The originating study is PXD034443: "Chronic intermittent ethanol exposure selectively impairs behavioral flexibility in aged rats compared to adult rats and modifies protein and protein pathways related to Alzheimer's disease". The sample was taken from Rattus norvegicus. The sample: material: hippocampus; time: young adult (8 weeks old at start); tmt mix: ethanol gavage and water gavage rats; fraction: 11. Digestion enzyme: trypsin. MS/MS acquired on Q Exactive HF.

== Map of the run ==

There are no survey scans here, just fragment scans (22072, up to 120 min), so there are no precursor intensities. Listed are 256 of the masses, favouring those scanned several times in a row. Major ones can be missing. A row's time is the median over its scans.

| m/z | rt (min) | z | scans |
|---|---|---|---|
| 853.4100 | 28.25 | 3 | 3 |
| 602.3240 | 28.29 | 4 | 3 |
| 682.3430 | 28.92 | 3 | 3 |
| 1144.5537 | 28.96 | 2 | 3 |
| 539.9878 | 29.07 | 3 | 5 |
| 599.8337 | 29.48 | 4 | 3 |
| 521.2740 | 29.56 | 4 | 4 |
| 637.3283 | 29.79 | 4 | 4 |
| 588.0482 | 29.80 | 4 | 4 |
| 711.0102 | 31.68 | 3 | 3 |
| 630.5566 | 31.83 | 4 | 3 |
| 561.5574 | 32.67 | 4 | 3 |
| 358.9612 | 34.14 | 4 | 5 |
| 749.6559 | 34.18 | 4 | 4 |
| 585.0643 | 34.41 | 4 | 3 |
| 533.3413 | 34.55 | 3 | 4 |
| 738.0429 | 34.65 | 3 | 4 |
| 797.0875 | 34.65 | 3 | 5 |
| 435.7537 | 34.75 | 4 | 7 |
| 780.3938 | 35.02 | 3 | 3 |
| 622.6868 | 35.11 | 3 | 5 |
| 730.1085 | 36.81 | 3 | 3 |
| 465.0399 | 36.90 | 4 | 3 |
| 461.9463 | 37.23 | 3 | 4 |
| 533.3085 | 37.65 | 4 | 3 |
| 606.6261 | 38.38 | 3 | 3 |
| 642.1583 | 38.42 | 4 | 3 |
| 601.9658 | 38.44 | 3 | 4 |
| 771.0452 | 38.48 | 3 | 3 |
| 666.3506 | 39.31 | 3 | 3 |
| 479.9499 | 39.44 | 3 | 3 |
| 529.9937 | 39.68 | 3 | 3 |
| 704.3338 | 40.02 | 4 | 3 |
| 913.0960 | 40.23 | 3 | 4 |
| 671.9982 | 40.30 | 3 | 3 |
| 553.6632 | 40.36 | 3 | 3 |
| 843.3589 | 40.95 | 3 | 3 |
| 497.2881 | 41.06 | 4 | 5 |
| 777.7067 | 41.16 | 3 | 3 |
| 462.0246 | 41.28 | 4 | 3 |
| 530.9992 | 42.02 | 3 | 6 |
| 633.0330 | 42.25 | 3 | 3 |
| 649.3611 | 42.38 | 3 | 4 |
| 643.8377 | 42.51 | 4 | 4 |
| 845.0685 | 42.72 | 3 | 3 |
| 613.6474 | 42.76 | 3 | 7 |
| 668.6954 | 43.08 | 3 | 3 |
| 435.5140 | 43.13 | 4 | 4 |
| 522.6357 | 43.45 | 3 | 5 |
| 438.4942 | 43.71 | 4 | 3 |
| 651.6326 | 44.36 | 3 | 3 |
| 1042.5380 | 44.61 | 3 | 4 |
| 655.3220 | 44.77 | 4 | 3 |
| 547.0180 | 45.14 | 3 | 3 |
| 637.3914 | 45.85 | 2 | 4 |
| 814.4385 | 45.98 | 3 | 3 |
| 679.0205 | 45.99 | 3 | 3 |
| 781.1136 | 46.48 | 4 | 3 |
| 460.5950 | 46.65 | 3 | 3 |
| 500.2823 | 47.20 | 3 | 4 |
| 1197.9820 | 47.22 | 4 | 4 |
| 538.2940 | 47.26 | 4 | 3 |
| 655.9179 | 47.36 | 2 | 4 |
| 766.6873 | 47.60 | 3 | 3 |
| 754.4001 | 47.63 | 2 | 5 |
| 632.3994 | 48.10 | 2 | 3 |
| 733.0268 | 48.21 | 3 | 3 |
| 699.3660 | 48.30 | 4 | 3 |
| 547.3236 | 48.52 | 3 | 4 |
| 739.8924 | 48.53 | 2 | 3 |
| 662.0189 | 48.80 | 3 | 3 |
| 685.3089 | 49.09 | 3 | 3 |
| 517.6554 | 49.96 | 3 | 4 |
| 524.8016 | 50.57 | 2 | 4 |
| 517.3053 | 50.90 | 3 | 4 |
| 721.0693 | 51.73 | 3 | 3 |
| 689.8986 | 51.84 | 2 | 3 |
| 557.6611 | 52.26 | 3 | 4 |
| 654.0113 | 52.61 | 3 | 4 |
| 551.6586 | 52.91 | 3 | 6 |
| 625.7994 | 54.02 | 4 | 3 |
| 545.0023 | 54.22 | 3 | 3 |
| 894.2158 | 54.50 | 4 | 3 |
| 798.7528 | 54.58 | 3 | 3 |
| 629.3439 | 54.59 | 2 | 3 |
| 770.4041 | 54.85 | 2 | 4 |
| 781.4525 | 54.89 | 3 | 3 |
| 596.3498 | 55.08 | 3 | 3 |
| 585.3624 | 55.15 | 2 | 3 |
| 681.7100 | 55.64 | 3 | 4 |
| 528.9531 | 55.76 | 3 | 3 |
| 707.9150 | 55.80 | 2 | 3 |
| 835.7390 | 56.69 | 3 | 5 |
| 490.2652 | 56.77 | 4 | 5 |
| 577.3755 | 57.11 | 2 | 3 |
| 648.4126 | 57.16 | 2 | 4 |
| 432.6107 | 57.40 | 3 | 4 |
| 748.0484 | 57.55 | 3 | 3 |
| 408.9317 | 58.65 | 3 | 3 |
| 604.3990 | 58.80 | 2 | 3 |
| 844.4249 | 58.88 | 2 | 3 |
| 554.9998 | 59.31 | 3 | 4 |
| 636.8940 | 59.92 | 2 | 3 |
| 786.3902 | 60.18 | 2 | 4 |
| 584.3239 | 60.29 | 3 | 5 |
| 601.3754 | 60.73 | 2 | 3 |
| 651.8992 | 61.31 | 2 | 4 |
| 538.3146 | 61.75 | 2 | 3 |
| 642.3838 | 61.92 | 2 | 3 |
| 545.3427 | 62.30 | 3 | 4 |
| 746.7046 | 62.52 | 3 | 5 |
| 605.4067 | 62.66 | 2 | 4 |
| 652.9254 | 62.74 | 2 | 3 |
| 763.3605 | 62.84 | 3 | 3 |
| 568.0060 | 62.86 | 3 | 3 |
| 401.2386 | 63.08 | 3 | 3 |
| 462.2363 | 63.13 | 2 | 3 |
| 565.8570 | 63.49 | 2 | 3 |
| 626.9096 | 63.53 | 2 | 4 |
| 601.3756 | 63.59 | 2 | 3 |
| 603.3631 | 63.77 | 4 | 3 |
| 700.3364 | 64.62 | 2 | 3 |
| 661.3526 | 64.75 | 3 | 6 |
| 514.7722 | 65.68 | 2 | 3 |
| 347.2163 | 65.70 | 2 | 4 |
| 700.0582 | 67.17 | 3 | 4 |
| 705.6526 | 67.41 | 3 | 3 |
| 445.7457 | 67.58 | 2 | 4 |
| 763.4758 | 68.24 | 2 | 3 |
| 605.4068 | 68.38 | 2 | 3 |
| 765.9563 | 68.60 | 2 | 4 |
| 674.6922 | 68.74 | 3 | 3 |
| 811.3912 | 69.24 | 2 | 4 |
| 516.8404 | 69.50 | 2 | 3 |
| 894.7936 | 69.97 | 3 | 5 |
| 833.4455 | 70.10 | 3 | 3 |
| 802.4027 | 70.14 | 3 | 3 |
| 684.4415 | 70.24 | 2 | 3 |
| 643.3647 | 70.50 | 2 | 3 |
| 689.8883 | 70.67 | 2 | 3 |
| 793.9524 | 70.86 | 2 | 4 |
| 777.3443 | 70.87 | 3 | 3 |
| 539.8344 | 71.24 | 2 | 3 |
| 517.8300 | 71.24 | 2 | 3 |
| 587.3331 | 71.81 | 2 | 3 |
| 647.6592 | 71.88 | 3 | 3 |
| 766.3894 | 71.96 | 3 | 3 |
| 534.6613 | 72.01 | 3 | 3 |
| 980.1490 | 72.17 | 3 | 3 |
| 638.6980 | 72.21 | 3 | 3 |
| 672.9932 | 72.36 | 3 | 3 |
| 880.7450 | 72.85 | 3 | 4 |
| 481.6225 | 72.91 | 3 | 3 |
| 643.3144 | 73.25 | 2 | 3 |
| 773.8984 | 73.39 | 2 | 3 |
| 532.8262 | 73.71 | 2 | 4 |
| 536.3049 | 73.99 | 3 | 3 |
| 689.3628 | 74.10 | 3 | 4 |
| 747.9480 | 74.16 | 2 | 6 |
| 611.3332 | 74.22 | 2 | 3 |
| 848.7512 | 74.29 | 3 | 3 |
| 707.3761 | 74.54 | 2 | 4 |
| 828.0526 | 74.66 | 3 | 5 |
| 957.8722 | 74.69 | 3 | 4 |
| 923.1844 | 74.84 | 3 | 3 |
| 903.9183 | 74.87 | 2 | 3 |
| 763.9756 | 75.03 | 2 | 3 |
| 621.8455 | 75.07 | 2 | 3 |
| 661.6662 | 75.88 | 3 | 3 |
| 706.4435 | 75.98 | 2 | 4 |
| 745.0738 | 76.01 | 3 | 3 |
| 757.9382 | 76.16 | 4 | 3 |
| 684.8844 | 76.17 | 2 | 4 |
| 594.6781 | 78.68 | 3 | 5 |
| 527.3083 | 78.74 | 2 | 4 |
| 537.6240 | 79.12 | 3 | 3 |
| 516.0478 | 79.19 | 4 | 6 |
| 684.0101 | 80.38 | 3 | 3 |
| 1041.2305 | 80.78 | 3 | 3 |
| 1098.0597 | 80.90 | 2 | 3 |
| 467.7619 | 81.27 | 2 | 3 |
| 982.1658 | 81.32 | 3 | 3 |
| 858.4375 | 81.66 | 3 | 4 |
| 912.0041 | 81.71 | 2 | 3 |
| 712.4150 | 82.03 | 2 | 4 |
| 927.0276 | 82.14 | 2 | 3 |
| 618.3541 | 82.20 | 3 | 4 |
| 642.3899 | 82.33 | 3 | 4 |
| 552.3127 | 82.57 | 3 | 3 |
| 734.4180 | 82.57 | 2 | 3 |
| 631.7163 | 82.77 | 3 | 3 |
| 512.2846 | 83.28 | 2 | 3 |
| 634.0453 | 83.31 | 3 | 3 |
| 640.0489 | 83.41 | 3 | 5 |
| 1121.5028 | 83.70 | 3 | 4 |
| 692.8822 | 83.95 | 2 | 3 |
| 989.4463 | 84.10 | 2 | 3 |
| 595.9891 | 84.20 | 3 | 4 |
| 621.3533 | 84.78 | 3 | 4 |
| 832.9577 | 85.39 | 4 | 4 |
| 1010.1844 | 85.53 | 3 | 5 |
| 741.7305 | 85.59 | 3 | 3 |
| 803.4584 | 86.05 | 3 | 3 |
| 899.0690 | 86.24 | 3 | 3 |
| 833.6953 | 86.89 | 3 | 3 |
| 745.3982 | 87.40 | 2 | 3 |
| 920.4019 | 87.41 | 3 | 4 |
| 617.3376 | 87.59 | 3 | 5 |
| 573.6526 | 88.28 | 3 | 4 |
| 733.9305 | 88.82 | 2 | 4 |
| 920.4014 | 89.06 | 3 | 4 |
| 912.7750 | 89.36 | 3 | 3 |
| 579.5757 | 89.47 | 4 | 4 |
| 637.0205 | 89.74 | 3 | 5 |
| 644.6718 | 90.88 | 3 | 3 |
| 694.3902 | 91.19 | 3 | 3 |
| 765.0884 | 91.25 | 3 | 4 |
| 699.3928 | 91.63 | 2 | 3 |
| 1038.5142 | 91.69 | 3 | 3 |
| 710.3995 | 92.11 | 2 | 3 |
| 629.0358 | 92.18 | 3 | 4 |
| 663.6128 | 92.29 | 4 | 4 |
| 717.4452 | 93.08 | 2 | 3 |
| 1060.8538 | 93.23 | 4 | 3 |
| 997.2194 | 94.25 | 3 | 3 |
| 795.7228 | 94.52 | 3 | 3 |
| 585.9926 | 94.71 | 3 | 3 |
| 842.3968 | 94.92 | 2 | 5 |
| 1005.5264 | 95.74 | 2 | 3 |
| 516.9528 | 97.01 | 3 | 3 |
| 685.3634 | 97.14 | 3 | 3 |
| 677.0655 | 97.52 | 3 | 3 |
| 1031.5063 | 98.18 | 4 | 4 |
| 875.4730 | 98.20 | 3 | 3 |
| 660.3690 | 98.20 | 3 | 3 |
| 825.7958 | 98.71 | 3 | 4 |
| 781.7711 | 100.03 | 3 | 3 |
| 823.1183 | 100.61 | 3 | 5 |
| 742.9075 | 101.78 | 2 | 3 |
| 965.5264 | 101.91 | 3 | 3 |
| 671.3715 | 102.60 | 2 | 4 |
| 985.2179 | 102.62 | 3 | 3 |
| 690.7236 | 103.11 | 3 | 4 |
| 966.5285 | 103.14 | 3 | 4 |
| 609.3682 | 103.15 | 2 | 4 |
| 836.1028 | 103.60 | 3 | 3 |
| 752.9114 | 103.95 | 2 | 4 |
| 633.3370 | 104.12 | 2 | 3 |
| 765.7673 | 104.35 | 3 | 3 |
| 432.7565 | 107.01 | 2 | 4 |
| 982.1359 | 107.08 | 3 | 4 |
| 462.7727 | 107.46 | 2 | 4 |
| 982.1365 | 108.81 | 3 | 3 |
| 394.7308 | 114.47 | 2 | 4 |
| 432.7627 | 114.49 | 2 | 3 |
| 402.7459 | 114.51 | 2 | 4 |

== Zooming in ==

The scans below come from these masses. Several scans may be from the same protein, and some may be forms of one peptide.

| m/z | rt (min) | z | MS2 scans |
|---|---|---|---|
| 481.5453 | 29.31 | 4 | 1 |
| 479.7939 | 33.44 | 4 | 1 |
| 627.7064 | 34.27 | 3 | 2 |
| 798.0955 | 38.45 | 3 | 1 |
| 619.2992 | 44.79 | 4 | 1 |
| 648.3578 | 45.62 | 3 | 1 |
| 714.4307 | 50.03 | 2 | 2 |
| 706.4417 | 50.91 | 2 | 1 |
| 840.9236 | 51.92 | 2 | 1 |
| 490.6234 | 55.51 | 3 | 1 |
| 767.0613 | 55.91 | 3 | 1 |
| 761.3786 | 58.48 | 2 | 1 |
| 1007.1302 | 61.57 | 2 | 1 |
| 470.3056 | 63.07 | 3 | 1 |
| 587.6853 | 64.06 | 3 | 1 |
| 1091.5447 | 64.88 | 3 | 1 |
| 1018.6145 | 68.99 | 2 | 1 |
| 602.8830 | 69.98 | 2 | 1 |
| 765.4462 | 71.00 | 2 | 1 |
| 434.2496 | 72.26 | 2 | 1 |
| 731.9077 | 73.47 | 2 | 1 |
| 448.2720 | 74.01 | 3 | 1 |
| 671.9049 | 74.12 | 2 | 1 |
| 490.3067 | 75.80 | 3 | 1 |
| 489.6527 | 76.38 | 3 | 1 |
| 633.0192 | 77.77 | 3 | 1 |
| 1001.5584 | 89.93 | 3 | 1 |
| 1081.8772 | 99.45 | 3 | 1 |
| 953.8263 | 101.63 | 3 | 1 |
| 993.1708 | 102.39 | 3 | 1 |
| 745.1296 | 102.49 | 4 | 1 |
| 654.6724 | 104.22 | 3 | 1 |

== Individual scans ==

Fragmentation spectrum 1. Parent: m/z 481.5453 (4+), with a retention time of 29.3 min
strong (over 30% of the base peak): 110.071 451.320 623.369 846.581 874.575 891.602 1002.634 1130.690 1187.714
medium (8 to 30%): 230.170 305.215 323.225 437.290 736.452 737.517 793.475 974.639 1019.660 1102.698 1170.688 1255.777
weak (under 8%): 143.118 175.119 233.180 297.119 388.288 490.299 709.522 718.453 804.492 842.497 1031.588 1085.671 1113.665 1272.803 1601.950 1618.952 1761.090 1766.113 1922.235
Peaks accounted for: y(1) +K(+304.21) = 451.320 | y(3) +GD = 623.369 | y(4) +L = 736.452 | y(5) +G = 793.475 | b(1) +(+304.21)-K(+304.21) = 737.517 | b(2) +H = 874.575 | b(3) +Q = 1002.634 | b(4) +Q = 1130.690 | b(5) +G = 1187.714 | y(7)-H2O = 1031.588 | b(4)-NH3 = 1113.665 | b(5)-NH3 = 1170.688 | a(1) = 709.522 | a(2) = 846.581 | a(3) = 974.639 | a(4) = 1102.698 | Imm-H = 110.071 | tag ion = 305.215
Candidate: (+304.21)-K(+304.21)HQQGLGDK(+304.21)
Probability correct: 99%
From: Kaptin (Actin binding protein) (Predicted), isoform CRA_a (Kptn, B2RYG4)

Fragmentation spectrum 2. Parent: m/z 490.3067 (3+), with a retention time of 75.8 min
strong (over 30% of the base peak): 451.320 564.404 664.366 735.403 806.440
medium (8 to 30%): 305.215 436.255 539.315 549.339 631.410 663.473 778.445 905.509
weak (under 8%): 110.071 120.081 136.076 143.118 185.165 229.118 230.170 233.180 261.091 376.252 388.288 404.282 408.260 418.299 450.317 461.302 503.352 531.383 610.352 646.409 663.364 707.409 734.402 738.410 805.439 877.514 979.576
Peaks accounted for: y(1) +K(+304.21) = 451.320 | y(2) +I = 564.404 | y(3) +V = 663.473 | b(1) +(+304.21)-M = 436.255 | b(2) +L = 549.339 | b(3) +D = 664.366 | b(4) +A = 735.403 | b(5) +A = 806.440 | b(6) +V = 905.509 | a(1) = 408.260 | a(4) = 707.409 | a(5) = 778.445 | a(6) = 877.514 | internal LD = 229.118 | tag ion = 305.215
Candidate: (+304.21)-MLDAAVIK(+304.21)
Probability correct: 99%
From: Arsenite-resistance protein 2 (Srrt, A0A8I6AM26)

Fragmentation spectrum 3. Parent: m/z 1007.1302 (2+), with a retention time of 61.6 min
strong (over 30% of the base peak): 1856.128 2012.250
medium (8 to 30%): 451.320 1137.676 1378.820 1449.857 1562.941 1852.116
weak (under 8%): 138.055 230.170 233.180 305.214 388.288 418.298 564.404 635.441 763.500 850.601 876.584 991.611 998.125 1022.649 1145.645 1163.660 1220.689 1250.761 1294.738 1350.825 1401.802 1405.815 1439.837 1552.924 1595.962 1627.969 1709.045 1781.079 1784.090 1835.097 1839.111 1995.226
Peaks accounted for: y(1) +K(+304.21) = 451.320 | y(2) +I = 564.404 | y(3) +A = 635.441 | y(4) +Q = 763.500 | y(5) +L = 876.584 | y(6) +D = 991.611 | y(8) +GD = 1163.660 | y(9) +K(+304.21) = 1595.962 | b(1) +(+304.21)-L = 418.298 | b(2) +K(+304.21) = 850.601 | b(4) +GD = 1022.649 | b(5) +D = 1137.676 | b(6) +L = 1250.761 | b(7) +Q = 1378.820 | b(8) +A = 1449.857 | b(9) +I = 1562.941 | y(8)-H2O = 1145.645 | a(7) = 1350.825 | p-H2O^2+ = 998.125 | tag ion = 305.214
Candidate: (+304.21)-LK(+304.21)GDDLQAIK(+304.21)
Probability correct: 99%
From: a variant or close relative of Heterogeneous nuclear ribonucleoprotein C (Hnrnpc, G3V9R8)

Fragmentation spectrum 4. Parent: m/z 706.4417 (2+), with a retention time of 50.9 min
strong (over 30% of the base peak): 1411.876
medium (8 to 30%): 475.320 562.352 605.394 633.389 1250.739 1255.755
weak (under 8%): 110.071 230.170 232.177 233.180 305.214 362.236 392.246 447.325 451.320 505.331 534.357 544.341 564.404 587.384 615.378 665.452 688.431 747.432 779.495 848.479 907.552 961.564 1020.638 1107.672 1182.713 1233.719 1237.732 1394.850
Peaks accounted for: y(1) +K(+304.21) = 451.320 | y(2) +L = 564.404 | y(3) +T = 665.452 | y(4) +N = 779.495 | y(5) +Q = 907.552 | y(6) +I = 1020.638 | b(1) +(+304.21)-S = 392.246 | b(2) +I = 505.331 | b(3) +Q = 633.389 | b(4) +N = 747.432 | b(5) +T = 848.479 | b(6) +L = 961.564 | b(3)-H2O = 615.378 | a(3) = 605.394 | p = 1411.876 | tag ion = 305.214
Candidate: (+304.21)-SIQNTLK(+304.21)
Probability correct: 99%
From: Signal-induced proliferation-associated 1-like protein 1 (Sipa1l1, O35412)

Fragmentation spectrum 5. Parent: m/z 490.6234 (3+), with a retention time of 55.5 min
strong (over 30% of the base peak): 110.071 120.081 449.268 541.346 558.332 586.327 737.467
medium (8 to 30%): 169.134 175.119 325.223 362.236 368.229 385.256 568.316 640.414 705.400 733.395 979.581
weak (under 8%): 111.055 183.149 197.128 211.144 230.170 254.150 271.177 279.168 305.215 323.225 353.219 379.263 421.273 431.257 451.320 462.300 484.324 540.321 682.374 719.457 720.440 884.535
Peaks accounted for: y(1) +R = 175.119 | y(3) +PL = 385.256 | y(4) +V = 484.324 | y(5) +G = 541.346 | y(5)^2+ = 271.177 | y(6) +V = 640.414 | y(7) +P = 737.467 | y(8) +F = 884.535 | b(1) +(+304.21)-G = 362.236 | b(2) +S = 449.268 | b(3) +H = 586.327 | b(4) +F = 733.395 | y(3)-NH3 = 368.229 | y(7)-NH3 = 720.440 | b(2)-H2O = 431.257 | b(3)-H2O = 568.316 | a(2) = 421.273 | a(3) = 558.332 | a(4) = 705.400 | internal PV-CO = 169.134 | internal PL-CO = 183.149 | internal PV = 197.128 | internal PL = 211.144 | internal PVG = 254.150 | internal PVGV = 353.219 | Imm-H = 110.071 | Imm-F = 120.081 | tag ion = 305.215
Candidate: (+304.21)-GSHFPVGVPLR
Probability correct: 99%
From: Pleckstrin homology domain containing A5 (Plekha5, E9PTG5)

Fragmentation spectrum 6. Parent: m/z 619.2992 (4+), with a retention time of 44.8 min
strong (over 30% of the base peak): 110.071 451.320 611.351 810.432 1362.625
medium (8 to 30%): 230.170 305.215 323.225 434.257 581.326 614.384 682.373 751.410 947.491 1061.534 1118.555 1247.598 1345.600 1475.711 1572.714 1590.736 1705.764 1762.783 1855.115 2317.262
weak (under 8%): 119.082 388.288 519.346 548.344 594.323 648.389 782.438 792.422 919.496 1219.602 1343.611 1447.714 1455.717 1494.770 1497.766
Peaks accounted for: y(1) +K(+304.21) = 451.320 | y(2) +C(+57.02) = 611.351 | b(1) +(+304.21)-E = 434.257 | b(2) +F = 581.326 | b(3) +T = 682.373 | b(4) +Q = 810.432 | b(5) +H = 947.491 | b(6) +N = 1061.534 | b(7) +G = 1118.555 | b(8) +E = 1247.598 | b(9) +D = 1362.625 | b(10) +L = 1475.711 | b(11) +D = 1590.736 | b(12) +D = 1705.764 | b(13) +G = 1762.783 | y(2)-NH3 = 594.323 | y(4)-H2O = 751.410 | b(4)-H2O = 792.422 | b(9)-NH3 = 1345.600 | b(11)-H2O = 1572.714 | a(4) = 782.438 | a(5) = 919.496 | a(8) = 1219.602 | a(10) = 1447.714 | Imm-H = 110.071 | tag ion = 305.215
Candidate: (+304.21)-EFTQHNGEDLDDGTC(+57.02)K(+304.21)
Probability correct: 99%
From: Calmodulin-regulated spectrin-associated protein 1 (Camsap1, D3Z8E6)

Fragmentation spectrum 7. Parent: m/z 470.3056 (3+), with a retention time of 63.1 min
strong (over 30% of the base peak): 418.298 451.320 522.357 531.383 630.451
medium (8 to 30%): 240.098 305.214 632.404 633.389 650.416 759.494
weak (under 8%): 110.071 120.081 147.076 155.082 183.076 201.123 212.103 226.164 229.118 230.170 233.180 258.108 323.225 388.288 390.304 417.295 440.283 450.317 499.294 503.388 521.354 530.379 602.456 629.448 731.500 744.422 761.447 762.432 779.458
Peaks accounted for: y(1) +K(+304.21) = 451.320 | y(1)^2+ = 226.164 | y(2) +A = 522.357 | y(3) +Q = 650.416 | y(4) +E = 779.458 | b(1) +(+304.21)-L = 418.298 | b(2) +L = 531.383 | b(3) +V = 630.451 | b(4) +E = 759.494 | y(3)-H2O = 632.404 | y(3)-NH3 = 633.389 | y(4)-H2O = 761.447 | y(4)-NH3 = 762.432 | a(1) = 390.304 | a(2) = 503.388 | a(3) = 602.456 | a(4) = 731.500 | internal VE-CO = 201.123 | internal VE = 229.118 | internal EQ-H2O = 240.098 | internal EQ = 258.108 | tag ion = 305.214
Candidate: (+304.21)-LLVEQAK(+304.21)
Probability correct: 99%
From: Dual E2 ubiquitin-conjugating enzyme/E3 ubiquitin-protein ligase BIRC6 (Birc6, A0A0G2JZ53)

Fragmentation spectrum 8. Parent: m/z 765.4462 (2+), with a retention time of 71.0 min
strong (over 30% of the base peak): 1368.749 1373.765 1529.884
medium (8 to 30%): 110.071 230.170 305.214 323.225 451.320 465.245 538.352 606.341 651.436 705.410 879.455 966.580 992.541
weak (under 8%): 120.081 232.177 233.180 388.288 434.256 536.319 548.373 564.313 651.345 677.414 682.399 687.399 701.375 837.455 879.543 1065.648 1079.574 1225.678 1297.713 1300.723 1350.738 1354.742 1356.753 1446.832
Peaks accounted for: y(1) +K(+304.21) = 451.320 | y(2) +S = 538.352 | y(3) +L = 651.436 | y(5) +DL = 879.543 | y(6) +S = 966.580 | y(7) +V = 1065.648 | b(1) +(+304.21)-C(+57.02) = 465.245 | b(2) +V = 564.313 | b(3) +S = 651.345 | b(5) +DL = 879.455 | b(6) +L = 992.541 | b(7) +S = 1079.574 | a(2) = 536.319 | p = 1529.884 | tag ion = 305.214
Candidate: (+304.21)-C(+57.02)VSDLLSK(+304.21)
Probability correct: 99%
From: Pleckstrin homology domain-containing family F member 2 (Plekhf2, B1WBV4)

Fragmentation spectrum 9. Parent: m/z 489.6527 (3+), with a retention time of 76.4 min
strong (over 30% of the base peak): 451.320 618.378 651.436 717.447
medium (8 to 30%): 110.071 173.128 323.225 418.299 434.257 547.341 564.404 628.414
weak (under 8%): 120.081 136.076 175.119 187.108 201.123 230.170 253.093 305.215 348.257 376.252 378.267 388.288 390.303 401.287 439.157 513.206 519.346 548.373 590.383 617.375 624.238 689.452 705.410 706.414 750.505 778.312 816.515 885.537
Peaks accounted for: y(1) +K(+304.21) = 451.320 | y(2) +L = 564.404 | y(3) +S = 651.436 | y(4) +V = 750.505 | b(1) +(+304.21)-E = 434.257 | b(2) +L = 547.341 | b(3) +A = 618.378 | b(4) +V = 717.447 | b(5) +V = 816.515 | b(6)-H2O = 885.537 | a(2) = 519.346 | a(3) = 590.383 | a(4) = 689.452 | internal SL-CO = 173.128 | internal VS = 187.108 | internal SL = 201.123 | tag ion = 305.215
Candidate: (+304.21)-ELAVVSLK(+304.21)
Probability correct: 99%
From: Kaptin (Actin binding protein) (Predicted), isoform CRA_a (Kptn, B2RYG4)

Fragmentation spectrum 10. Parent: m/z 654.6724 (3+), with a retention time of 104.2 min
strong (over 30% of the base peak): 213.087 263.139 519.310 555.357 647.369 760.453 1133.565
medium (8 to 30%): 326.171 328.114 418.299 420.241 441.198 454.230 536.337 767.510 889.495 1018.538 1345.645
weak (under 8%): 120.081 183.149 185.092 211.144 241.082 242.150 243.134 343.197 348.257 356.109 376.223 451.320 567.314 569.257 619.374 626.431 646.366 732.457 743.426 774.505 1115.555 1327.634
Peaks accounted for: y(2) +PF = 263.139 | y(3) +L = 376.223 | b(1) +(+304.21)-D = 420.241 | b(2) +V = 519.310 | b(3) +Q = 647.369 | b(4) +L = 760.453 | b(5) +E = 889.495 | b(6) +E = 1018.538 | b(7) +D = 1133.565 | b(9) +PD = 1345.645 | b(4)-NH3 = 743.426 | b(7)-H2O = 1115.555 | b(9)-H2O = 1327.634 | a(3) = 619.374 | a(4) = 732.457 | internal LP-CO = 183.149 | internal DP-CO = 185.092 | internal LP = 211.144 | internal DP = 213.087 | internal QL = 242.150 | internal LE = 243.134 | internal PDL = 326.171 | internal DPD = 328.114 | internal DPDL = 441.198 | internal PDLQ = 454.230 | internal PDLQL = 567.314 | Imm-F = 120.081
Candidate: (+304.21)-DVQLEEDPDLQLPF
Probability correct: 99%
From: Afadin (Afdn, O35889)

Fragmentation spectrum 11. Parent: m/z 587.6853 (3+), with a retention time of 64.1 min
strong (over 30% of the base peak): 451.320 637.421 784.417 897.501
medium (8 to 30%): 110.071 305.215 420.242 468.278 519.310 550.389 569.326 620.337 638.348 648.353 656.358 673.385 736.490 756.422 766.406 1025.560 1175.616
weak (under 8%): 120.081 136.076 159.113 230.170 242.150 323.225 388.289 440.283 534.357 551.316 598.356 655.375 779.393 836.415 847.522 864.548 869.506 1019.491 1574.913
Peaks accounted for: y(1) +K(+304.21) = 451.320 | y(2) +V = 550.389 | y(3) +S = 637.421 | y(4) +V = 736.490 | y(5) +Q = 864.548 | b(1) +(+304.21)-Y = 468.278 | b(2) +T = 569.326 | b(3) +S = 656.358 | b(4) +Q = 784.417 | b(5) +L = 897.501 | b(6) +Q = 1025.560 | y(5)-NH3 = 847.522 | b(2)-H2O = 551.316 | b(3)-H2O = 638.348 | b(4)-H2O = 766.406 | a(1) = 440.283 | a(4) = 756.422 | a(5) = 869.506 | internal QL = 242.150 | Imm-Y = 136.076 | tag ion = 305.215
Candidate: (+304.21)-YTSQLQVSVK(+304.21)
Probability correct: 99%
From: Centrosomal protein 170B (Cep170b, D4A1G8)

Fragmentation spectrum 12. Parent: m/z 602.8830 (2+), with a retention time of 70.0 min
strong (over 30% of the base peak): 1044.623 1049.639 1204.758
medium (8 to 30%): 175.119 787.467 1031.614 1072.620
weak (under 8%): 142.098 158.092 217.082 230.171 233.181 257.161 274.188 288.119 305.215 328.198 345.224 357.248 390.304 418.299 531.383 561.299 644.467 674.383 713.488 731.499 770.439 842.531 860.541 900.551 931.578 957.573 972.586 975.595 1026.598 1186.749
Peaks accounted for: y(1) +R = 175.119 | y(2) +V = 274.188 | y(3) +A = 345.224 | y(5) +SE = 561.299 | y(6) +L = 674.383 | y(7) +L = 787.467 | b(1) +(+304.21)-I = 418.299 | b(2) +L = 531.383 | b(3) +L = 644.467 | b(4) +S = 731.499 | b(5) +E = 860.541 | b(6) +A = 931.578 | y(1)-NH3 = 158.092 | y(2)-NH3 = 257.161 | y(3)-NH3 = 328.198 | y(7)-NH3 = 770.439 | b(4)-H2O = 713.488 | b(5)-H2O = 842.531 | a(1) = 390.304 | p = 1204.758 | internal SEA = 288.119 | tag ion = 305.215
Candidate: (+304.21)-ILLSEAVR
Probability correct: 99%
From: Atlastin-1 (Atl1, Q6PST4)

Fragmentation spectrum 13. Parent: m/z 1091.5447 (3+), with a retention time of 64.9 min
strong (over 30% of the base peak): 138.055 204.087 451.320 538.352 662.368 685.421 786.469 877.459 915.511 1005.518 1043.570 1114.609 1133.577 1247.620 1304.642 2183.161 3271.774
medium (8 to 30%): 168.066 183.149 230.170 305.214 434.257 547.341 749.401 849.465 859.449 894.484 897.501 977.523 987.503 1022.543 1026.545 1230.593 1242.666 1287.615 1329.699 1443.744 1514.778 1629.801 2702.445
Peaks accounted for: y(1) +K(+304.21) = 451.320 | y(2) +S = 538.352 | y(3) +F = 685.421 | y(4) +T = 786.469 | y(5) +E = 915.511 | y(6) +Q = 1043.570 | y(7) +A = 1114.609 | y(8) +Q = 1242.666 | y(9) +S = 1329.699 | y(10) +N = 1443.744 | b(1) +(+304.21)-E = 434.257 | b(2) +L = 547.341 | b(3) +D = 662.368 | b(4) +S = 749.401 | b(5) +Q = 877.459 | b(6) +Q = 1005.518 | b(7) +Q = 1133.577 | b(8) +N = 1247.620 | b(9) +G = 1304.642 | b(11) +PI = 1514.778 | b(12) +D = 1629.801 | y(5)-H2O = 897.501 | y(6)-NH3 = 1026.545 | b(5)-H2O = 859.449 | b(6)-H2O = 987.503 | b(8)-NH3 = 1230.593 | b(9)-NH3 = 1287.615 | a(5) = 849.465 | a(6) = 977.523 | tag ion = 305.214
Candidate: (+304.21)-ELDSQQQNGPIDAENSQAQETFSK(+304.21)
Probability correct: 99%
From: Telomerase-binding protein EST1A (Smg6, A6HGP2)

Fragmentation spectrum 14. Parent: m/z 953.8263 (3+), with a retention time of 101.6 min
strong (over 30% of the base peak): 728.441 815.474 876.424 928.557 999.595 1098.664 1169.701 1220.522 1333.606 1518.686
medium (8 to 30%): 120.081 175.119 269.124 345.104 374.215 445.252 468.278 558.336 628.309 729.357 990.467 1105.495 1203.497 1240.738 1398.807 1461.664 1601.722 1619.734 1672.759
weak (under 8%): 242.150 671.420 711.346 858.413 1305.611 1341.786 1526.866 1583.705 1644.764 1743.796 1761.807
Peaks accounted for: y(1) +R = 175.119 | y(3) +AQ = 374.215 | y(4) +A = 445.252 | y(5) +L = 558.336 | y(6) +L = 671.420 | y(7) +G = 728.441 | y(8) +S = 815.474 | y(9) +L = 928.557 | y(10) +A = 999.595 | y(11) +V = 1098.664 | y(12) +A = 1169.701 | y(13) +A = 1240.738 | y(14) +T = 1341.786 | y(15) +G = 1398.807 | y(16) +Q = 1526.866 | b(1) +(+304.21)-Y = 468.278 | b(2) +C(+57.02) = 628.309 | b(3) +T = 729.357 | b(4) +F = 876.424 | b(5) +N = 990.467 | b(6) +D = 1105.495 | b(7) +D = 1220.522 | b(8) +I = 1333.606 | b(9) +Q = 1461.664 | b(10) +G = 1518.686 | b(11) +T = 1619.734 | b(13) +AA = 1761.807 | b(3)-H2O = 711.346 | b(4)-H2O = 858.413 | b(7)-NH3 = 1203.497 | b(11)-H2O = 1601.722 | b(12)-H2O = 1672.759 | b(13)-H2O = 1743.796 | a(8) = 1305.611 | internal IQ = 242.150 | internal NDD = 345.104 | Imm-F = 120.081
Candidate: (+304.21)-YC(+57.02)TFNDDIQGTAAVALSGLLAAQR
Probability correct: 99%
From: Malic enzyme (Me2, A0A0G2K502)

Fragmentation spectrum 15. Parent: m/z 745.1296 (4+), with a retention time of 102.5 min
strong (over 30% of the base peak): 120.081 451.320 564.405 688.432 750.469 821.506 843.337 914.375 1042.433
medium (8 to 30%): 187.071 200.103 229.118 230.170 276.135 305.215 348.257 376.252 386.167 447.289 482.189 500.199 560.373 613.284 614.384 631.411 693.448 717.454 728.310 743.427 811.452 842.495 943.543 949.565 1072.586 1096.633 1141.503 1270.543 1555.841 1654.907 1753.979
Peaks accounted for: y(1) +K(+304.21) = 451.320 | y(2) +L = 564.405 | y(3) +E = 693.448 | y(4) +G = 750.469 | y(5) +A = 821.506 | y(6) +Q = 949.565 | y(7) +F = 1096.633 | b(5) = 500.199 | b(6) +I = 613.284 | b(7) +D = 728.310 | b(8) +D = 843.337 | b(9) +A = 914.375 | b(10) +Q = 1042.433 | b(11) +V = 1141.503 | b(12) +E = 1270.543 | b(5)-H2O = 482.189 | internal DA = 187.071 | internal AQ = 200.103 | internal ID = 229.118 | internal FQ = 276.135 | internal DAQA = 386.167 | Imm-F = 120.081 | tag ion = 305.215
Candidate: DPDTAIDDAQVELDAQALFQAGELK(+304.21)
Probability correct: 98%
From: Annexin A5 (Anxa5, P14668)

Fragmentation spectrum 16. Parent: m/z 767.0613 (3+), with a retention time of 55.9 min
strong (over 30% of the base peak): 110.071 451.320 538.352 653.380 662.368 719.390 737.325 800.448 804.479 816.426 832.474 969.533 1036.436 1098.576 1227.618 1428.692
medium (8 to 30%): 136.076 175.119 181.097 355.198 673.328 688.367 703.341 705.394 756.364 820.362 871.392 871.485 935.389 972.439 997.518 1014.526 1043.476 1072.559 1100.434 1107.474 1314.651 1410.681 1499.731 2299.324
Peaks accounted for: y(1) +K(+304.21) = 451.320 | y(2) +S = 538.352 | y(3) +D = 653.380 | y(4) +F = 800.448 | y(5) +A = 871.485 | y(7) +SN = 1072.559 | b(3) +(+304.21)-EIN(+0.98) = 662.368 | b(4) +G = 719.390 | b(5) +I = 832.474 | b(6) +H = 969.533 | b(7) +E = 1098.576 | b(8) +E = 1227.618 | b(9) +S = 1314.651 | b(10) +N = 1428.692 | b(11) +A = 1499.731 | b(10)-H2O = 1410.681 | a(5) = 804.479 | Imm-H = 110.071
Candidate: (+304.21)-EIN(+0.98)GIHEESNAFDSK(+304.21)
Probability correct: 95%
From: LIM domain 7 (Lmo7, A0ABK0LP56)

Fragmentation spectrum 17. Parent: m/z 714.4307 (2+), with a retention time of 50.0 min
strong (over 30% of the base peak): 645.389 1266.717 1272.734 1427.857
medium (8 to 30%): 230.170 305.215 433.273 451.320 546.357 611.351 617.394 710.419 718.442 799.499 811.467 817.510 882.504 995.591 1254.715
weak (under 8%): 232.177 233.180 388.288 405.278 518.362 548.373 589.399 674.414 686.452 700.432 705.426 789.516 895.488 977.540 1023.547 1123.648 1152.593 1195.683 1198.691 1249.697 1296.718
Peaks accounted for: y(1) +K(+304.21) = 451.320 | y(2) +C(+57.02) = 611.351 | y(3) +V = 710.419 | y(4) +T = 811.467 | y(5) +A = 882.504 | y(6) +L = 995.591 | b(1) +(+304.21)-Q = 433.273 | b(2) +L = 546.357 | b(3) +A = 617.394 | b(4) +T = 718.442 | b(5) +V = 817.510 | b(6) +C(+57.02) = 977.540 | b(4)-H2O = 700.432 | b(5)-H2O = 799.499 | a(1) = 405.278 | a(2) = 518.362 | a(3) = 589.399 | a(5) = 789.516 | p-H2O^2+ = 705.426 | p = 1427.857 | tag ion = 305.215
Candidate: (+304.21)-QLATVC(+57.02)K(+304.21)
Probability correct: 99%
From: Coronin-7 (Coro7, O35828)

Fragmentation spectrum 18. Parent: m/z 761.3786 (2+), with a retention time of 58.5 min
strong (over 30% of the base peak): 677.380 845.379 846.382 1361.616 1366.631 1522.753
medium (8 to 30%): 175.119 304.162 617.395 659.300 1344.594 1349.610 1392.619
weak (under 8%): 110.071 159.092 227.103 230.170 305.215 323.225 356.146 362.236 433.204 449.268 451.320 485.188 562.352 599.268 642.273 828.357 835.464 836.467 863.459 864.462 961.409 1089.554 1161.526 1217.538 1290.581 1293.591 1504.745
Peaks accounted for: y(1) +R = 175.119 | y(2) +E = 304.162 | y(3) +E = 433.204 | y(5) +PE = 659.300 | y(6) +W = 845.379 | b(1) +(+304.21)-G = 362.236 | b(2) +S = 449.268 | b(3) +L = 562.352 | b(4) +D = 677.380 | b(5) +W = 863.459 | b(7) +PE = 1089.554 | y(5)-NH3 = 642.273 | y(6)-NH3 = 828.357 | a(5) = 835.464 | internal PEE = 356.146 | internal PEEE = 485.188 | Imm-W = 159.092 | tag ion = 305.215 | a(5) 13C = 836.467
Candidate: (+304.21)-GSLDWPEEER
Probability correct: 99%
From: Centrosomal protein 170B (Cep170b, D4A1G8)

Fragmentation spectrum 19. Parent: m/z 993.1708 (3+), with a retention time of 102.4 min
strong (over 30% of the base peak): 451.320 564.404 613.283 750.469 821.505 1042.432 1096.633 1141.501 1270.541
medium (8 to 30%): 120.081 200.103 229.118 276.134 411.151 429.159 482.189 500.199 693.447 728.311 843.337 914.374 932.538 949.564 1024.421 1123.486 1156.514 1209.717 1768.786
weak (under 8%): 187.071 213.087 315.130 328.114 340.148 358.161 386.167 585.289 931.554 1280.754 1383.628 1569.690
The same neutral mass as scan 15, at another charge and at about the same time. Shared peaks include that scan's b(12), y(1), y(2), y(3), y(4), y(5), y(6) and y(7).
Peaks accounted for: y(1) +K(+304.21) = 451.320 | y(2) +L = 564.404 | y(3) +E = 693.447 | y(4) +G = 750.469 | y(5) +A = 821.505 | y(6) +Q = 949.564 | y(7) +F = 1096.633 | y(8) +L = 1209.717 | y(9) +A = 1280.754 | b(2) +DP = 213.087 | b(3) +D = 328.114 | b(4) +T = 429.159 | b(5) +A = 500.199 | b(6) +I = 613.283 | b(7) +D = 728.311 | b(8) +D = 843.337 | b(9) +A = 914.374 | b(10) +Q = 1042.432 | b(11) +V = 1141.501 | b(12) +E = 1270.541 | b(13) +L = 1383.628 | b(15) +DA = 1569.690 | b(17) +QA = 1768.786 | y(6)-H2O = 931.554 | y(6)-NH3 = 932.538 | b(4)-H2O = 411.151 | b(5)-H2O = 482.189 | b(10)-H2O = 1024.421 | b(11)-H2O = 1123.486 | a(6) = 585.289 | internal DA = 187.071 | internal AQ = 200.103 | internal ID = 229.118 | internal FQ = 276.134 | internal DAQ = 315.130 | internal ELD-H2O = 340.148 | internal ELD = 358.161 | internal DAQA = 386.167 | Imm-F = 120.081
Candidate: DPDTAIDDAQVELDAQALFQAGELK(+304.21)
Probability correct: 99%
From: Annexin A5 (Anxa5, P14668)

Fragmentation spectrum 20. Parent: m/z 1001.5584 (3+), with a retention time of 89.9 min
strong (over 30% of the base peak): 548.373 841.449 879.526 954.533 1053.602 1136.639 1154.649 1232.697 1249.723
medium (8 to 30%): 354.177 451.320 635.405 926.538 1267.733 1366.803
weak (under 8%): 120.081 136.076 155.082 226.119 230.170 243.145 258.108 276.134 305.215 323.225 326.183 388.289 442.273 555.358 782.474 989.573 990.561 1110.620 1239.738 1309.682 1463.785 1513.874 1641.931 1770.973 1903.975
Peaks accounted for: y(1) +K(+304.21) = 451.320 | y(2) +P = 548.373 | y(3) +S = 635.405 | y(4) +F = 782.474 | y(5) +P = 879.526 | y(9) = 1232.697 | b(1) +(+304.21)-H = 442.273 | b(2) +I = 555.358 | b(5) +GND = 841.449 | b(6) +I = 954.533 | b(7) +V = 1053.602 | b(8) +T = 1154.649 | b(9) +I = 1267.733 | b(10) +V = 1366.803 | b(11) +F = 1513.874 | b(12) +Q = 1641.931 | b(13) +E = 1770.973 | y(6)-H2O = 989.573 | y(6)-NH3 = 990.561 | b(8)-H2O = 1136.639 | b(9)-H2O = 1249.723 | a(6) = 926.538 | a(9) = 1239.738 | internal PG = 155.082 | internal QP = 226.119 | internal QE = 258.108 | internal FQ = 276.134 | internal PGAQ = 354.177 | Imm-F = 120.081 | tag ion = 305.215
Candidate: (+304.21)-HIGNDIVTIVFQEPGAQPFSPK(+304.21)
Probability correct: 99%
From: Signal-induced proliferation-associated 1-like protein 1 (Sipa1l1, O35412)

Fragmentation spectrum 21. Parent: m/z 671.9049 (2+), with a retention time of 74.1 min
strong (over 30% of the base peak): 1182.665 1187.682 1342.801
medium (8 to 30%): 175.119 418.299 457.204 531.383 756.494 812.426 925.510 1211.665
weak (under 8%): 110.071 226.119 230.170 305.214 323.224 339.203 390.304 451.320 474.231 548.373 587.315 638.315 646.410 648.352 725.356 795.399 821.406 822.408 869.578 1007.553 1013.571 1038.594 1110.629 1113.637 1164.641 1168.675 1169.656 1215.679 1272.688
Peaks accounted for: y(1) +R = 175.119 | y(4) +PSD = 474.231 | y(5) +L = 587.315 | y(7) +PQ = 812.426 | y(8) +L = 925.510 | b(1) +(+304.21)-L = 418.299 | b(2) +L = 531.383 | b(4) +PQ = 756.494 | b(5) +L = 869.578 | y(4)-NH3 = 457.204 | y(7)-NH3 = 795.399 | a(1) = 390.304 | p = 1342.801 | internal LPQ = 339.203 | internal PQLPSD = 638.315 | tag ion = 305.214
Candidate: (+304.21)-LLPQLPSDR
Probability correct: 99%
From: Centrosomal protein 170B (Cep170b, D4A1G8)

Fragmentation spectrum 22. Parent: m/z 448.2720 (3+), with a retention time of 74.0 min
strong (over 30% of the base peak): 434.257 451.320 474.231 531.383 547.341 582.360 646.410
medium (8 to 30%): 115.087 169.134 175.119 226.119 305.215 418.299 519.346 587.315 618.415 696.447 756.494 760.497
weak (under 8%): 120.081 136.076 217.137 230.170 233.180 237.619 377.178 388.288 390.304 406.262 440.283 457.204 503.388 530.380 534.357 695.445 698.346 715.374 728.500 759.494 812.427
Same neutral mass as scan 21, at another charge and at about the same time. The peaks in common include that scan's b(1), b(2), b(4), y(1), y(4), y(5) and y(7).
Peaks accounted for: y(1) +R = 175.119 | y(3) +SD = 377.178 | y(4) +P = 474.231 | y(4)^2+ = 237.619 | y(5) +L = 587.315 | y(6) +Q = 715.374 | y(7) +P = 812.427 | b(1) +(+304.21)-L = 418.299 | b(2) +L = 531.383 | b(4) +PQ = 756.494 | y(4)-NH3 = 457.204 | y(6)-NH3 = 698.346 | a(1) = 390.304 | a(2) = 503.388 | a(4) = 728.500 | tag ion = 305.215
Candidate: (+304.21)-LLPQLPSDR
Probability correct: 99%
From: Centrosomal protein 170B (Cep170b, D4A1G8)

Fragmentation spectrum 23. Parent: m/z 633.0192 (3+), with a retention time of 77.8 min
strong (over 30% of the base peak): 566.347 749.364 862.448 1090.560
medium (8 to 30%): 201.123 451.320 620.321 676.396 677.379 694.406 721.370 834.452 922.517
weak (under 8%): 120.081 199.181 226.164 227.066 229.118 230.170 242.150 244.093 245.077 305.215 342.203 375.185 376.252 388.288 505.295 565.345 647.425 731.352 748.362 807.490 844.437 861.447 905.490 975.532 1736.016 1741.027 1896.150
Peaks accounted for: y(1) +K(+304.21) = 451.320 | y(1)^2+ = 226.164 | y(2) +D = 566.347 | y(3) +Q = 694.406 | y(4) +L = 807.490 | y(5) +D = 922.517 | b(1) +(+304.21)-A = 376.252 | b(2) +E = 505.295 | b(3) +D = 620.321 | b(4) +E = 749.364 | b(5) +L = 862.448 | b(6) +L = 975.532 | b(7) +D = 1090.560 | y(3)-H2O = 676.396 | y(3)-NH3 = 677.379 | y(5)-NH3 = 905.490 | b(4)-H2O = 731.352 | b(5)-H2O = 844.437 | a(4) = 721.370 | a(5) = 834.452 | internal LD-CO = 201.123 | internal ED-H2O = 227.066 | internal LD = 229.118 | internal LQ = 242.150 | internal QD = 244.093 | internal ED = 245.077 | internal LLD = 342.203 | tag ion = 305.215
Candidate: (+304.21)-AEDELLDLQDK(+304.21)
Probability correct: 99%
From: Leucine zipper protein 1 (Luzp1, Q9ESV1)

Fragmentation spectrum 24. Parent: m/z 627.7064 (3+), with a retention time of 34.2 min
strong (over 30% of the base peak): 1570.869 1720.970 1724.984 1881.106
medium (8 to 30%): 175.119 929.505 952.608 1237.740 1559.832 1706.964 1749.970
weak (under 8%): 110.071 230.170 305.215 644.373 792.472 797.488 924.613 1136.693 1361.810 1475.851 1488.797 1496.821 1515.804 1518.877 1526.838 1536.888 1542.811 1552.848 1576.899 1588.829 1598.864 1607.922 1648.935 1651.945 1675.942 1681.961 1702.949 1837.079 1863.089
Peaks accounted for: y(1) +R = 175.119 | y(6) = 644.373 | y(9) +PST = 929.505 | y(10) +K(+304.21) = 1361.810 | y(11) +N = 1475.851 | b(3) +(+304.21)-TNK(+304.21) = 952.608 | b(5) +PS = 1136.693 | b(6) +T = 1237.740 | b(9) +PTT = 1536.888 | b(10) +A = 1607.922 | b(9)-H2O = 1518.877 | a(3) = 924.613 | p = 1881.106 | tag ion = 305.215
Candidate: (+304.21)-TNK(+304.21)PSTPTTAVR
Probability correct: 99%
From: Spastin (Spast, B2RYN7)

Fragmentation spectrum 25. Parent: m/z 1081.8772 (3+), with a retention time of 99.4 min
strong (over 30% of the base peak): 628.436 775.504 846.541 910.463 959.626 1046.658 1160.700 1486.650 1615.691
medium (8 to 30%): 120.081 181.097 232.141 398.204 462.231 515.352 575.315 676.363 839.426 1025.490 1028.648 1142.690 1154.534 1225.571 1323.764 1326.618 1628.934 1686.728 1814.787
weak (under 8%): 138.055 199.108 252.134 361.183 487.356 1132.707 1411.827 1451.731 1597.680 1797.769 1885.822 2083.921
Peaks accounted for: y(2) +GR = 232.141 | y(3) +E = 361.183 | y(3)^2+ = 181.097 | y(4) +T = 462.231 | y(5) +L = 575.315 | y(6) +T = 676.363 | y(7) +Y = 839.426 | y(8) +A = 910.463 | y(9) +D = 1025.490 | y(10) +E = 1154.534 | y(11) +A = 1225.571 | y(12) +T = 1326.618 | y(13) +C(+57.02) = 1486.650 | y(14) +E = 1615.691 | y(15) +A = 1686.728 | y(16) +Q = 1814.787 | y(17) +A = 1885.822 | y(19) +PT = 2083.921 | b(2) +(+304.21)-PI = 515.352 | b(3) +I = 628.436 | b(4) +F = 775.504 | b(5) +A = 846.541 | b(6) +L = 959.626 | b(7) +S = 1046.658 | b(8) +N = 1160.700 | b(13) = 1628.934 | y(14)-H2O = 1597.680 | y(16)-NH3 = 1797.769 | b(7)-H2O = 1028.648 | b(8)-H2O = 1142.690 | b(11)-H2O = 1411.827 | a(2) = 487.356 | a(8) = 1132.707 | internal PT = 199.108 | internal PTAQ = 398.204 | Imm-F = 120.081
Candidate: (+304.21)-PIIFALSNPTAQAEC(+57.02)TAEDAYTLTEGR
Probability correct: 99%
From: Malic enzyme (Me2, A0A0G2K502)

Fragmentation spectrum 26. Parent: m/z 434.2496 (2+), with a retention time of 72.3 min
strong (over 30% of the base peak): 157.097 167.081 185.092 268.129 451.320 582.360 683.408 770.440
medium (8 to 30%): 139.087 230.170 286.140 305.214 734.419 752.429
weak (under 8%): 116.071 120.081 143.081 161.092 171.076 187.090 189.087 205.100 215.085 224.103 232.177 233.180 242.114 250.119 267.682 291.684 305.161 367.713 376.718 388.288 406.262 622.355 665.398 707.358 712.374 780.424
Peaks accounted for: nothing assigned
Candidate: unknown

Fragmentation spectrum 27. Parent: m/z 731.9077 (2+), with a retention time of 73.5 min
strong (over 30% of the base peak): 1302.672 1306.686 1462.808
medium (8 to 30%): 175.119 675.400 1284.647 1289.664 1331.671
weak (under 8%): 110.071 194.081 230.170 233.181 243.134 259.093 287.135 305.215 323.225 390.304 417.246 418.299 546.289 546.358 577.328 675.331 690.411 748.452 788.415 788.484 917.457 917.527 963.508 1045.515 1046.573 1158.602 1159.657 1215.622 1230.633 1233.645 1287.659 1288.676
Peaks accounted for: y(1) +R = 175.119 | y(3) +LE = 417.246 | y(4) +E = 546.289 | y(5) +E = 675.331 | y(6) +I = 788.415 | y(7) +E = 917.457 | y(8) +Q = 1045.515 | b(1) +(+304.21)-L = 418.299 | b(2) +Q = 546.358 | b(3) +E = 675.400 | b(4) +I = 788.484 | b(5) +E = 917.527 | b(6) +E = 1046.573 | b(7) +L = 1159.657 | y(2)-NH3 = 287.135 | a(1) = 390.304 | p = 1462.808 | tag ion = 305.215
Candidate: (+304.21)-LQEIEELER
Probability correct: 99%
From: non-specific serine/threonine protein kinase (Srpk2, A0A8I6GM61)

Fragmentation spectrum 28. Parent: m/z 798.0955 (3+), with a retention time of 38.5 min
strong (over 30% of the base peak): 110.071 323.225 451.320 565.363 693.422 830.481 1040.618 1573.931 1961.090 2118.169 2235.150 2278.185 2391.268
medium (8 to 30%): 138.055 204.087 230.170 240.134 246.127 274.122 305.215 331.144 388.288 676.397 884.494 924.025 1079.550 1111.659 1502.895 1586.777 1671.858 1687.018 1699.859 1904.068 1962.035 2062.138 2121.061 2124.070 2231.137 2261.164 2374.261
Peaks accounted for: y(1) +K(+304.21) = 451.320 | y(2) +N = 565.363 | y(3) +Q = 693.422 | y(4) +H = 830.481 | y(6) +PL = 1040.618 | y(7) +A = 1111.659 | b(14) = 1699.859 | y(3)-NH3 = 676.397 | a(14) = 1671.858 | internal GC(+57.02)L = 331.144 | Imm-H = 110.071 | tag ion = 305.215
Candidate: (+304.21)-IC(+57.02)GTGGC(+57.02)LASAPLHQNK(+304.21)
Probability correct: 90%
From: SPRY domain-containing protein 7 (Spryd7, Q5M7T2)

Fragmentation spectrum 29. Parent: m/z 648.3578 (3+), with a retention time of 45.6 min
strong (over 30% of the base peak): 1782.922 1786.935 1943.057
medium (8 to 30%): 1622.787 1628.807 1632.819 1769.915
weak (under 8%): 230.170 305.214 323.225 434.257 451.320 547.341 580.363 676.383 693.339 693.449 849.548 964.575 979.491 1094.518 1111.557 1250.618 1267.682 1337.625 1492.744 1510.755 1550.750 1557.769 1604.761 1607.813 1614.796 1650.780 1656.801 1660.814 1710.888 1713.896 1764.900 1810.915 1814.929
Peaks accounted for: y(1) +K(+304.21) = 451.320 | y(2) +E = 580.363 | y(3) +L = 693.449 | y(4) +R = 849.548 | y(5) +D = 964.575 | y(8) +SSE = 1267.682 | b(1) +(+304.21)-E = 434.257 | b(2) +L = 547.341 | b(3) +E = 676.383 | b(6) +SSE = 979.491 | b(7) +D = 1094.518 | b(8) +R = 1250.618 | b(10) +LE = 1492.744 | p = 1943.057 | tag ion = 305.214
Candidate: (+304.21)-ELESSEDRLEK(+304.21)
Probability correct: 90%
From: Leucine zipper protein 1 (Luzp1, Q9ESV1)

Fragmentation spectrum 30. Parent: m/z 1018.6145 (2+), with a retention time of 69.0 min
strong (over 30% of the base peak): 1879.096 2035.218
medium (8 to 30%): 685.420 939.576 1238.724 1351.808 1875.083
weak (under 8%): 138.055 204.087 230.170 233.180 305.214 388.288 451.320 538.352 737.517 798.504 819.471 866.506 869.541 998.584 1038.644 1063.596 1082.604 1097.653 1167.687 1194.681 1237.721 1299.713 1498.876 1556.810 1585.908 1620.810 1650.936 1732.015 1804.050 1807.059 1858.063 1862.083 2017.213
Peaks accounted for: y(1) +K(+304.21) = 451.320 | y(2) +S = 538.352 | y(3) +F = 685.420 | y(4) +I = 798.504 | y(5) +A = 869.541 | y(6) +E = 998.584 | y(7) +V = 1097.653 | y(9) +SD = 1299.713 | b(1) +(+304.21)-K(+304.21) = 737.517 | b(3) +SD = 939.576 | b(4) +V = 1038.644 | b(5) +E = 1167.687 | b(6) +A = 1238.724 | b(7) +I = 1351.808 | b(8) +F = 1498.876 | b(9) +S = 1585.908 | tag ion = 305.214
Candidate: (+304.21)-K(+304.21)SDVEAIFSK(+304.21)
Probability correct: 99%
From: Heterogeneous nuclear ribonucleoprotein C (Hnrnpc, G3V9R8)

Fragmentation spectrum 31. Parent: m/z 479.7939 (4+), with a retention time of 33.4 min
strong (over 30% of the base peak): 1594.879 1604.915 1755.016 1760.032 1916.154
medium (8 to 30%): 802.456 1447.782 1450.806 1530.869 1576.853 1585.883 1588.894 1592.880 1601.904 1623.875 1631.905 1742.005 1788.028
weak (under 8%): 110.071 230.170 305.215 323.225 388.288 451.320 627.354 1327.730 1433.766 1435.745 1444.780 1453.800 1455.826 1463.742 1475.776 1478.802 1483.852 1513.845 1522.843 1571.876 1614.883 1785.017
Peaks accounted for: y(1) +K(+304.21) = 451.320 | p = 1916.154 | tag ion = 305.215
Candidate: (+304.21)-WREEQK(+304.21)K(+304.21)
Probability correct: 60%
From: Clathrin light chain B (Cltb, P08082), if the peptide is right

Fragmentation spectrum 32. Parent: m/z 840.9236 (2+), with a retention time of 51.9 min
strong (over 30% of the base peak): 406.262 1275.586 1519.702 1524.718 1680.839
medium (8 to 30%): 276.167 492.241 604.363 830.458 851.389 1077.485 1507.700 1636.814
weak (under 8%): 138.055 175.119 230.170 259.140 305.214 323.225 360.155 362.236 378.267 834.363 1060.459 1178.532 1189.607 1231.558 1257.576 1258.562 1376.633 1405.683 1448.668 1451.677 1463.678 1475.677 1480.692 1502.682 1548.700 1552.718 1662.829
Peaks accounted for: y(1) +R = 175.119 | y(2) +T = 276.167 | y(4) +SE = 492.241 | y(7) +PFD = 851.389 | y(9) +PE = 1077.485 | y(10) +T = 1178.532 | y(11) +P = 1275.586 | b(1) +(+304.21)-T = 406.262 | b(3) +PT = 604.363 | b(5) +PE = 830.458 | b(8) +PFD = 1189.607 | b(10) +SE = 1405.683 | y(2)-NH3 = 259.140 | y(7)-NH3 = 834.363 | y(9)-NH3 = 1060.459 | y(11)-H2O = 1257.576 | y(11)-NH3 = 1258.562 | a(1) = 378.267 | p = 1680.839 | internal PFD = 360.155 | tag ion = 305.214
Candidate: (+304.21)-TPTPEPFDSETR
Probability correct: 99%
From: Nuclear receptor binding protein 2 (Nrbp2, D3ZA69)

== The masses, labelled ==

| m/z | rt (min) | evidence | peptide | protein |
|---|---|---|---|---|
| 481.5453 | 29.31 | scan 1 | (+304.21)-K(+304.21)HQQGLGDK(+304.21) | Kptn |
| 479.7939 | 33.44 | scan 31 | (+304.21)-WREEQK(+304.21)K(+304.21) (uncertain) | Cltb, if the peptide is right |
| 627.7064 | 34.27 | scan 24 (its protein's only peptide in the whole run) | (+304.21)-TNK(+304.21)PSTPTTAVR | Spast (rests on one peptide) |
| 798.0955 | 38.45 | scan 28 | (+304.21)-IC(+57.02)GTGGC(+57.02)LASAPLHQNK(+304.21) | Spryd7 |
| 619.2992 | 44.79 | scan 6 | (+304.21)-EFTQHNGEDLDDGTC(+57.02)K(+304.21) | Camsap1 |
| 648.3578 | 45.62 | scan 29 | (+304.21)-ELESSEDRLEK(+304.21) | Luzp1 |
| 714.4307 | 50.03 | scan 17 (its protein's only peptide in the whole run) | (+304.21)-QLATVC(+57.02)K(+304.21) | Coro7 (rests on one peptide) |
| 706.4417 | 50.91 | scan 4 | (+304.21)-SIQNTLK(+304.21) | Sipa1l1 |
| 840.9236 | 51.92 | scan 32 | (+304.21)-TPTPEPFDSETR | Nrbp2 |
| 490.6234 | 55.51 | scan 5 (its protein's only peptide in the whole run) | (+304.21)-GSHFPVGVPLR | Plekha5 (rests on one peptide) |
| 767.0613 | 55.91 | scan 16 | (+304.21)-EIN(+0.98)GIHEESNAFDSK(+304.21) | Lmo7 |
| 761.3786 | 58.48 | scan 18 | (+304.21)-GSLDWPEEER | Cep170b |
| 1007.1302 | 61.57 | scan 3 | (+304.21)-LK(+304.21)GDDLQAIK(+304.21) | a variant or close relative of Hnrnpc |
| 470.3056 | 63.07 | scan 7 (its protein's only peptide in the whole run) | (+304.21)-LLVEQAK(+304.21) | Birc6 (rests on one peptide) |
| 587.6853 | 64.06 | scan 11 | (+304.21)-YTSQLQVSVK(+304.21) | Cep170b |
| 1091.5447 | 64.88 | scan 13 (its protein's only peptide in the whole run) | (+304.21)-ELDSQQQNGPIDAENSQAQETFSK(+304.21) | Smg6 (rests on one peptide) |
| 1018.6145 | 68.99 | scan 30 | (+304.21)-K(+304.21)SDVEAIFSK(+304.21) | Hnrnpc |
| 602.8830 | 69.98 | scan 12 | (+304.21)-ILLSEAVR | Atl1 |
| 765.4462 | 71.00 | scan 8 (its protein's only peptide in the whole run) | (+304.21)-C(+57.02)VSDLLSK(+304.21) | Plekhf2 (rests on one peptide) |
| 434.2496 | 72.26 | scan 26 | unknown | - |
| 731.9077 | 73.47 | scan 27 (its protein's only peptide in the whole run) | (+304.21)-LQEIEELER | Srpk2 (rests on one peptide) |
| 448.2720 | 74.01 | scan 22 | (+304.21)-LLPQLPSDR | Cep170b |
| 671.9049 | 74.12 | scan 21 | (+304.21)-LLPQLPSDR | Cep170b |
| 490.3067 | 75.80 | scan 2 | (+304.21)-MLDAAVIK(+304.21) | Srrt |
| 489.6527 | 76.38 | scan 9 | (+304.21)-ELAVVSLK(+304.21) | Kptn |
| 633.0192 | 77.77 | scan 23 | (+304.21)-AEDELLDLQDK(+304.21) | Luzp1 |
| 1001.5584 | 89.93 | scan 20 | (+304.21)-HIGNDIVTIVFQEPGAQPFSPK(+304.21) | Sipa1l1 |
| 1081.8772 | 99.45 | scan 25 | (+304.21)-PIIFALSNPTAQAEC(+57.02)TAEDAYTLTEGR | Me2 |
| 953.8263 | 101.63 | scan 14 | (+304.21)-YC(+57.02)TFNDDIQGTAAVALSGLLAAQR | Me2 |
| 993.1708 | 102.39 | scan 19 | DPDTAIDDAQVELDAQALFQAGELK(+304.21) | Anxa5 |
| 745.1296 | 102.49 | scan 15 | DPDTAIDDAQVELDAQALFQAGELK(+304.21) | Anxa5 |
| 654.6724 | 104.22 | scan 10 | (+304.21)-DVQLEEDPDLQLPF | Afdn |

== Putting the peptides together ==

- Scans 1 and 9: 2 peptides of Kaptin (Actin binding protein) (Predicted), isoform CRA_a (Kptn, B2RYG4). These scans cover residues 376-383 and 411-419 of its 430 residues.
- Scans 3 and 30: 2 peptides of Heterogeneous nuclear ribonucleoprotein C (Hnrnpc, G3V9R8) or of its close relatives.
- Scans 4 and 20: 2 peptides of Signal-induced proliferation-associated 1-like protein 1 (Sipa1l1, O35412). These scans cover residues 134-140 and 744-765 of its 1822 residues.
- Scans 11, 18, 21 and 22: 3 peptides of Centrosomal protein 170B (Cep170b, D4A1G8). These scans cover residues 115-124, 698-706 and 1031-1040 of its 1575 residues.
- Scans 14 and 25: 2 peptides of Malic enzyme (Me2, A0A0G2K502). These scans cover residues 287-310 and 428-454 of its 598 residues.
- Scans 23 and 29: 2 peptides of Leucine zipper protein 1 (Luzp1, Q9ESV1). These scans cover residues 40-50 and 164-174 of its 1051 residues.